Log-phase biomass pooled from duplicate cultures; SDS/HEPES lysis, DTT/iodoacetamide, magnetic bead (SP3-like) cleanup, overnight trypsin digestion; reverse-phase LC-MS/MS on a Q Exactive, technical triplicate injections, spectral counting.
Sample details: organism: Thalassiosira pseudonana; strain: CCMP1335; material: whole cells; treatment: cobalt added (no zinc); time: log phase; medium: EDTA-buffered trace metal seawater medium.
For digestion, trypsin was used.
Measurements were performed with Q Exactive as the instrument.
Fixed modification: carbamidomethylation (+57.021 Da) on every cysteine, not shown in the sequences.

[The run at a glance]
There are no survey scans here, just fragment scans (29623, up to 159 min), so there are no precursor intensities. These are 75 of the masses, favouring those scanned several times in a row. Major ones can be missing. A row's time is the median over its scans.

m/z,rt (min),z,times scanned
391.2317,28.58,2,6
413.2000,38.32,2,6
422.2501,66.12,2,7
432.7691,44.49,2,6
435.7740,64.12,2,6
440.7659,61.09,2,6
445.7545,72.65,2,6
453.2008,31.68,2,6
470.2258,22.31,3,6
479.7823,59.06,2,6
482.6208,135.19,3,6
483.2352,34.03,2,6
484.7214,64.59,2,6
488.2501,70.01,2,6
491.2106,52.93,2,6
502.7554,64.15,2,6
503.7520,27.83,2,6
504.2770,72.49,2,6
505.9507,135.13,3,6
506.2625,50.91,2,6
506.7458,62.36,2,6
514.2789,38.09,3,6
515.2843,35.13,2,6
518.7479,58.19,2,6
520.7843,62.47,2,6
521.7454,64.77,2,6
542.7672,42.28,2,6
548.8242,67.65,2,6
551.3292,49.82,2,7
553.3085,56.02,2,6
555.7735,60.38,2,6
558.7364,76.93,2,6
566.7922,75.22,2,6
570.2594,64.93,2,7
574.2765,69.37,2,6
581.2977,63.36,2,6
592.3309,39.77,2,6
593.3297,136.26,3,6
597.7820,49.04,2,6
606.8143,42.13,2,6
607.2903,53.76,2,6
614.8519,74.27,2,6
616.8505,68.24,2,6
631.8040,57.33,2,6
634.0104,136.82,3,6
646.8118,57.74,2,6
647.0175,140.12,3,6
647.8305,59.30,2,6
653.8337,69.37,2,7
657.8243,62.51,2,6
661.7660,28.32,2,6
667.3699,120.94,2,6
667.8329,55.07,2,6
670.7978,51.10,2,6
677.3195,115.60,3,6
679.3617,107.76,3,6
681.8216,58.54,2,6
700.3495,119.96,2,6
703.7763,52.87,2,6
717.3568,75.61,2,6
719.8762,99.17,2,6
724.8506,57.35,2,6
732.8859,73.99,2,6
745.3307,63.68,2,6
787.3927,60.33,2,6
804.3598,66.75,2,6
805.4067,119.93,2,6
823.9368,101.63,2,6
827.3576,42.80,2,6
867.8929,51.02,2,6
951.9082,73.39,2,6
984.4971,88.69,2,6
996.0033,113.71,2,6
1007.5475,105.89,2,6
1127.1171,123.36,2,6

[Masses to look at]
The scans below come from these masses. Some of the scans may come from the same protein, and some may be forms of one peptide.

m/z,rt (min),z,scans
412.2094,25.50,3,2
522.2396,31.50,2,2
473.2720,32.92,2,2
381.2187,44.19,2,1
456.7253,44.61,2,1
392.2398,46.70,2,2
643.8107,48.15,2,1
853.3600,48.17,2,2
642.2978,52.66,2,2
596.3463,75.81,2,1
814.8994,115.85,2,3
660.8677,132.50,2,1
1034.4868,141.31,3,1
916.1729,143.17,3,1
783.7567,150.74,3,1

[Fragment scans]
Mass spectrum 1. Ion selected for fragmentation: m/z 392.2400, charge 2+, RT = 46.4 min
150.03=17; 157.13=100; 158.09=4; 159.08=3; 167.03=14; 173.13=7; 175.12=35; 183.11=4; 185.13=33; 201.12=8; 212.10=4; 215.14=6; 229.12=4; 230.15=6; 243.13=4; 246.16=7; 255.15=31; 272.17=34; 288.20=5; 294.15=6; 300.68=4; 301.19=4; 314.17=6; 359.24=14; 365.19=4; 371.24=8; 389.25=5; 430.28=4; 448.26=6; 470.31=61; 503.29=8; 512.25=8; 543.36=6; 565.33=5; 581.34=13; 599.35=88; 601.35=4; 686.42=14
Fragment matches: 175.12 = y_1, 272.17 = y_2, 371.24 = y_3, 470.31 = y_4, 599.35 = y_5, 185.13 = b_2, 314.17 = b_3, 158.09 = y_1-17, 255.15 = y_2-17, 581.34 = y_5-18, 157.13 = a_2, 201.12 = int. EV-28, 215.14 = int. LE-28, 229.12 = int. EV, 243.13 = int. LE
Interpretation: ALEVVPR, probability 0.99

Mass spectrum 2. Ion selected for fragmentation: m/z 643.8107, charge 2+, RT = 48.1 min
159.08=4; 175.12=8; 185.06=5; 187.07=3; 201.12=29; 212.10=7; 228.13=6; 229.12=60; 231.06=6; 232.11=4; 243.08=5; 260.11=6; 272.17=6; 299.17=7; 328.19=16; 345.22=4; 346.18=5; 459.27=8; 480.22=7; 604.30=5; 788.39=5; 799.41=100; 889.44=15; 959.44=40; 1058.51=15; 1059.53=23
Fragment matches: 175.12 = y_1, 346.18 = y_3, 459.27 = y_4, 799.41 = y_7, 959.44 = y_8, 480.22 = y_8^2, 1058.51 = y_9, 229.12 = b_2, 328.19 = b_3, 201.12 = a_2, 212.10 = int. PN, 232.11 = int. VC-28, 260.11 = int. VC
Interpretation: VEVCPNELGNR, probability 0.99

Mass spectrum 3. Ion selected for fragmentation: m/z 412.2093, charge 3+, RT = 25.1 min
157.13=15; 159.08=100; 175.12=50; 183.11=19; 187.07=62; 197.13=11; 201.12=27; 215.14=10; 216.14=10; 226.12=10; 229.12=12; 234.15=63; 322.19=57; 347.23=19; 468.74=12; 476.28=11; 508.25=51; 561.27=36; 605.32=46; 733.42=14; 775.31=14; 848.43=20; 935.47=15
Fragment matches: 234.15 = y_2, 347.23 = y_3, 476.28 = y_4, 605.32 = y_5, 733.42 = y_6, 848.43 = y_7, 935.47 = y_8, 561.27 = y_10^2, 229.12 = b_2, 216.14 = y_2-18, 201.12 = a_2
Interpretation: IDASDKEELSK, probability 0.99

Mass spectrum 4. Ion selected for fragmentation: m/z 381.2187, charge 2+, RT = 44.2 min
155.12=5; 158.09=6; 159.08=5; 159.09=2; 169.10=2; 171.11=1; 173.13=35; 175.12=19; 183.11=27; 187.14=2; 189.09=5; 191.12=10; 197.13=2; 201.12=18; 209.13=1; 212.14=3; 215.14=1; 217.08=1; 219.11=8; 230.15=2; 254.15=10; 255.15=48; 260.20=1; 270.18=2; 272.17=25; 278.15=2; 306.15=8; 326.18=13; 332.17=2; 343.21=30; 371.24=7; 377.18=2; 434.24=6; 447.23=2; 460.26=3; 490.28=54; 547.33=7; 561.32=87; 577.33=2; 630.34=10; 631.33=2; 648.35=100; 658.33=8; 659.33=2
Fragment matches: 175.12 = y_1, 272.17 = y_2, 343.21 = y_3, 490.28 = y_4, 561.32 = y_5, 648.35 = y_6, 201.12 = b_2, 158.09 = y_1-17, 255.15 = y_2-17, 326.18 = y_3-17, 630.34 = y_6-18, 183.11 = b_2-18, 254.15 = b_3-18, 173.13 = a_2, 159.08 = int. SA, 169.10 = int. AP, 191.12 = int. AF-28, 219.11 = int. AF, 306.15 = int. SAF, 377.18 = int. SAFA
Interpretation: LSAFAPR, probability 0.99

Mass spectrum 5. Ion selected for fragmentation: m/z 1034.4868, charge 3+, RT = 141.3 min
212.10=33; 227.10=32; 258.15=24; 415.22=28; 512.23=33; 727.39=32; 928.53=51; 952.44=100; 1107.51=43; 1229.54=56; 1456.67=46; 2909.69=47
Fragment matches: 952.44 = y_8, 1229.54 = y_10, 1456.67 = y_12, 258.15 = b_3, 212.10 = int. NP, 227.10 = int. PE, 512.23 = int. PGGWN
Interpretation: ISGDIGLAYPGGWNPFNINYSPEEYAEK, probability 0.60

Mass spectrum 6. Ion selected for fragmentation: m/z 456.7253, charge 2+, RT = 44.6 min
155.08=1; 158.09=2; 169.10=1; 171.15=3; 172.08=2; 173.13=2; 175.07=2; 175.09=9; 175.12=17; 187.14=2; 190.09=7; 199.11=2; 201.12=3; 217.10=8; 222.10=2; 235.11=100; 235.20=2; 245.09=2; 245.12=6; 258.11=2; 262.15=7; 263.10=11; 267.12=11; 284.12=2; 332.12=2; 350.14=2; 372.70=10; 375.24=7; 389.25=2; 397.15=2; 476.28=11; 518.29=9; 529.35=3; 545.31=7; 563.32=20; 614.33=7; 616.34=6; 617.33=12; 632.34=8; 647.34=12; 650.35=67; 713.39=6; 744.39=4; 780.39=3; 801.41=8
Fragment matches: 175.12 = y_1, 262.15 = y_2, 375.24 = y_3, 476.28 = y_4, 563.32 = y_5, 650.35 = y_6, 263.10 = b_2, 350.14 = b_3, 158.09 = y_1-17, 245.12 = y_2-17, 545.31 = y_5-18, 632.34 = y_6-18, 780.39 = y_7-17, 245.09 = b_2-18, 332.12 = b_3-18, 235.11 = a_2, 173.13 = int. IS-28, 175.07 = int. SS, 201.12 = int. IS
Interpretation: DFSSTISR, probability 0.99

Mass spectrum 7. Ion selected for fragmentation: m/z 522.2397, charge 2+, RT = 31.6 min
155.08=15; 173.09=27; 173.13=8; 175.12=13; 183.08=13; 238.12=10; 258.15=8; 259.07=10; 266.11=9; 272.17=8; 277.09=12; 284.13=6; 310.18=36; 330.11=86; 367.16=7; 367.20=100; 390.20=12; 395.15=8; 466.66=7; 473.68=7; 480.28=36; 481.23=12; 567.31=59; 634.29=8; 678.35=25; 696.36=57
Fragment matches: 310.18 = y_2, 367.20 = y_3, 480.28 = y_4, 567.31 = y_5, 696.36 = y_6, 678.35 = y_6-18, 183.08 = b_2-18, 284.13 = b_3-64, 330.11 = b_3-18, 173.09 = a_2, 258.15 = int. SIG, 259.07 = int. M(ox)E-18, 277.09 = int. M(ox)E
Interpretation: EAM(ox)ESIGYK, probability 0.99

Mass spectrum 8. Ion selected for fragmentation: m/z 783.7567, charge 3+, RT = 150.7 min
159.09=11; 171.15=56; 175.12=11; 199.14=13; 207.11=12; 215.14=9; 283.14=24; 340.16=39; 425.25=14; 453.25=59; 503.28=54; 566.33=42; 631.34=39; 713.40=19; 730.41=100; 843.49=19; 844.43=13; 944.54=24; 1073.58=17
Fragment matches: 503.28 = y_4, 631.34 = y_5, 730.41 = y_6, 843.49 = y_7, 944.54 = y_8, 1073.58 = y_9, 199.14 = b_2, 171.15 = a_2, 215.14 = int. TI, 283.14 = int. PGQ, 340.16 = int. PGQG, 453.25 = int. PGQGI, 566.33 = int. PGQGII
Interpretation: VVPGQGIIFMSFETIVQNLEK, probability 0.90

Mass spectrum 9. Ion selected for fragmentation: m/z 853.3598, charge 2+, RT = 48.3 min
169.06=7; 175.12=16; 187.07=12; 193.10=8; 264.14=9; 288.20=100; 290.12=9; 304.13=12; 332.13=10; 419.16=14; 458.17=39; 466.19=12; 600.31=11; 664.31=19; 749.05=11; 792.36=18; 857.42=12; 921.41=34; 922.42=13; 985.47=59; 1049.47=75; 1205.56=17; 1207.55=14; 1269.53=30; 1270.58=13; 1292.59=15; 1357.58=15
Fragment matches: 175.12 = y_1, 288.20 = y_2, 664.31 = y_6, 792.36 = y_7, 921.41 = y_8, 1049.47 = y_10, 1269.53 = y_12, 187.07 = b_2, 857.42 = y_8-64, 985.47 = y_10-64, 1205.56 = y_12-64, 1292.59 = y_13-64, 169.06 = b_2-18, 332.13 = b_3-18, 419.16 = b_4-18
Interpretation: EGYSGYGAEQGM(ox)GDLR, probability 0.99

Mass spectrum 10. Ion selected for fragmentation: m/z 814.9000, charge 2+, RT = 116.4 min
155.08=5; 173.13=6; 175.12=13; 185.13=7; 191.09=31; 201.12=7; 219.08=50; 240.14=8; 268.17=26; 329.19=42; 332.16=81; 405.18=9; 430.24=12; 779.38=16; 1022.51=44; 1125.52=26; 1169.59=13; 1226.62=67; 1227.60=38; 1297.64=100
Fragment matches: no ion series assigned
Interpretation: no confident match

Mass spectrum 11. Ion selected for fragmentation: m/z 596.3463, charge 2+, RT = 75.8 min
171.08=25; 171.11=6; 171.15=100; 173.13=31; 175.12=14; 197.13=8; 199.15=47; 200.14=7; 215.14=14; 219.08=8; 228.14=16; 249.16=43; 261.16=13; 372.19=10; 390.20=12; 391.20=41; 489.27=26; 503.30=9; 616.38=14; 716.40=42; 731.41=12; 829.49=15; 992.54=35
Fragment matches: no ion series assigned
Interpretation: no peptide assigned

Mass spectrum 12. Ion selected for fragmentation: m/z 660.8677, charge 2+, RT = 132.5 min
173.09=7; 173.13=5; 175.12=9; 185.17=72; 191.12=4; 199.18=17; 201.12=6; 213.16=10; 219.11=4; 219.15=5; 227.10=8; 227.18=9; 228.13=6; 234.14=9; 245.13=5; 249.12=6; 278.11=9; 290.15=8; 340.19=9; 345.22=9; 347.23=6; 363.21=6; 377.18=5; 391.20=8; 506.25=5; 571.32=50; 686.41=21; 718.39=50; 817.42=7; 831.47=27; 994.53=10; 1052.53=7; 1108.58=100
Fragment matches: 175.12 = y_1, 345.22 = y_3, 571.32 = y_5, 718.39 = y_6, 831.47 = y_7, 994.53 = y_8, 1108.58 = y_10, 213.16 = b_2, 185.17 = a_2, 227.10 = int. PE, 245.13 = int. FP, 278.11 = int. GGY, 340.19 = int. PEI, 377.18 = int. VGGY, 391.20 = int. GGYL
Interpretation: LVGGYLFPEIGR, probability 0.99

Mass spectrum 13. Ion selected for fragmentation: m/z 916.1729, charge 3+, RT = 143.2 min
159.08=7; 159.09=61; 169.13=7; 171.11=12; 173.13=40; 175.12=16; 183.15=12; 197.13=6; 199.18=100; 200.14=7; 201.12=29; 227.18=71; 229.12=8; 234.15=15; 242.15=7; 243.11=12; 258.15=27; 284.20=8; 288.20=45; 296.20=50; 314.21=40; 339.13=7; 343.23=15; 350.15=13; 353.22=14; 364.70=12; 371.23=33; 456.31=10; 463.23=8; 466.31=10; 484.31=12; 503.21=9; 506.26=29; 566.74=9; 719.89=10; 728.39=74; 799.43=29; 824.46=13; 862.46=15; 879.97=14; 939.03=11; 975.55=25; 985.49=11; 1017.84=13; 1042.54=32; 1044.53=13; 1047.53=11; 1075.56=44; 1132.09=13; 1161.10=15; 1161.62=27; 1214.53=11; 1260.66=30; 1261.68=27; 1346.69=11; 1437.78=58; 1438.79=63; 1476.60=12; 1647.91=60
Fragment matches: 234.15 = y_2, 506.26 = y_5, 862.46 = y_9, 975.55 = y_10, 1437.78 = y_14, 1647.91 = y_16, 824.46 = y_16^2, 1075.56 = y_21^2, 1132.09 = y_22^2, 1260.66 = y_25^2, 227.18 = b_2, 314.21 = b_3, 484.31 = b_5, 879.97 = y_17-17^2, 296.20 = b_3-18, 466.31 = b_5-18, 199.18 = a_2, 171.11 = int. LG, 173.13 = int. IS-28, 201.12 = int. IS, 258.15 = int. SLG, 284.20 = int. LGI, 350.15 = int. PDH, 371.23 = int. ISLG, 1438.79 = y_14 13C
Interpretation: IISLGIGDTTQPIPDHILSGLVNSASK, probability 0.90

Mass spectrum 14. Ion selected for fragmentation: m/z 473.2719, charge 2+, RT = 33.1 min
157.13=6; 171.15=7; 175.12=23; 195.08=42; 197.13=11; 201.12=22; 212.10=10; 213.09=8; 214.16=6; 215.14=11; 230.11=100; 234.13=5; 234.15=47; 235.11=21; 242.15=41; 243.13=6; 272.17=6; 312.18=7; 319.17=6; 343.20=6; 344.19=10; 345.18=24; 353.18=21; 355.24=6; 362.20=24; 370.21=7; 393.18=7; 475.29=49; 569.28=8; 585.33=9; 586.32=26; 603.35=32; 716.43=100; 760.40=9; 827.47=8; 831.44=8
Fragment matches: 234.15 = y_2, 362.20 = y_3, 475.29 = y_4, 603.35 = y_5, 716.43 = y_6, 230.11 = b_2, 343.20 = b_3, 344.19 = y_3-18, 345.18 = y_3-17, 585.33 = y_5-18, 586.32 = y_5-17, 827.47 = y_7-17, 212.10 = b_2-18, 213.09 = b_2-17, 214.16 = int. QL-28, 242.15 = int. QL, 355.24 = int. LQL, 370.21 = int. QLQ
Interpretation: TQLQLQSK, probability 0.99

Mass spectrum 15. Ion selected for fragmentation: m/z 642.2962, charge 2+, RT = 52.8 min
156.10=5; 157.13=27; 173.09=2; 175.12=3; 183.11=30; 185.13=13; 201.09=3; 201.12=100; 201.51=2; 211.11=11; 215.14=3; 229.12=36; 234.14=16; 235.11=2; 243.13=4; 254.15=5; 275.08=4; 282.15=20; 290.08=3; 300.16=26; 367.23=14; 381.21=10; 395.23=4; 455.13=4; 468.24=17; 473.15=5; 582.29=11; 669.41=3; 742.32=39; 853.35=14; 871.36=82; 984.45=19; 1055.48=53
Fragment matches: 234.14 = y_2, 381.21 = y_3, 468.24 = y_4, 582.29 = y_5, 742.32 = y_6, 871.36 = y_7, 984.45 = y_8, 1055.48 = y_9, 229.12 = b_2, 300.16 = b_3, 853.35 = y_7-18, 211.11 = b_2-18, 282.15 = b_3-18, 395.23 = b_4-18, 201.12 = a_2, 157.13 = int. AI-28, 185.13 = int. AI, 215.14 = int. IE-28, 235.11 = int. SF, 243.13 = int. IE, 275.08 = int. CN, 290.08 = int. EC
Interpretation: EVAIECNSFSK, probability 0.90

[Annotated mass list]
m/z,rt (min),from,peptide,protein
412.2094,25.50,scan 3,IDASDKEELSK,BIP3
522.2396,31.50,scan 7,EAM(ox)ESIGYK,Aspartate aminotransferase (B8BT02)
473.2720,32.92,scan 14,TQLQLQSK,Mitochondriale tricarboxylate carrier protein (B8BU97)
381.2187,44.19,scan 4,LSAFAPR,Aspartate aminotransferase (B8BT02)
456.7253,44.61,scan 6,DFSSTISR,BIP3
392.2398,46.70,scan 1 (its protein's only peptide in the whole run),ALEVVPR,CCT-theta (B8C655) (rests on one peptide)
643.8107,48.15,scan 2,VEVCPNELGNR,BIP3
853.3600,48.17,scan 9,EGYSGYGAEQGM(ox)GDLR,Aspartate aminotransferase (B8BT02)
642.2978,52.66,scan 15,EVAIECNSFSK,Aspartate aminotransferase (B8BT02)
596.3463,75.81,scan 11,unknown,-
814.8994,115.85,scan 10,unknown,-
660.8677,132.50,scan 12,LVGGYLFPEIGR,Aspartate aminotransferase (B8BT02)
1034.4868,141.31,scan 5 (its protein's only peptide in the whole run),ISGDIGLAYPGGWNPFNINYSPEEYAEK (uncertain),"Lhca2, if the peptide is right (rests on one peptide)"
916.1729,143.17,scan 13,IISLGIGDTTQPIPDHILSGLVNSASK,Aspartate aminotransferase (B8BT02)
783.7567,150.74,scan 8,VVPGQGIIFMSFETIVQNLEK,Mitochondriale tricarboxylate carrier protein (B8BU97)

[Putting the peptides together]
- Scans 2, 3 and 6: 3 peptides of Luminal binding protein (BIP3, B8C768, Thalassiosira pseudonana). These scans cover residues 13-23, 285-292 and 554-564 of its 642 residues.
- Scans 4, 7, 9, 12, 13 and 15: 6 peptides of Aspartate aminotransferase (THAPSDRAFT_31394, B8BT02, Thalassiosira pseudonana). These scans cover residues 13-24, 40-66, 71-86, 242-252, 329-337 and 388-394 of its 409 residues.
- Scans 8 and 14: 2 peptides of Mitochondriale tricarboxylate carrier protein (THAPSDRAFT_31818, B8BU97, Thalassiosira pseudonana). These scans cover residues 23-30 and 252-272 of its 277 residues.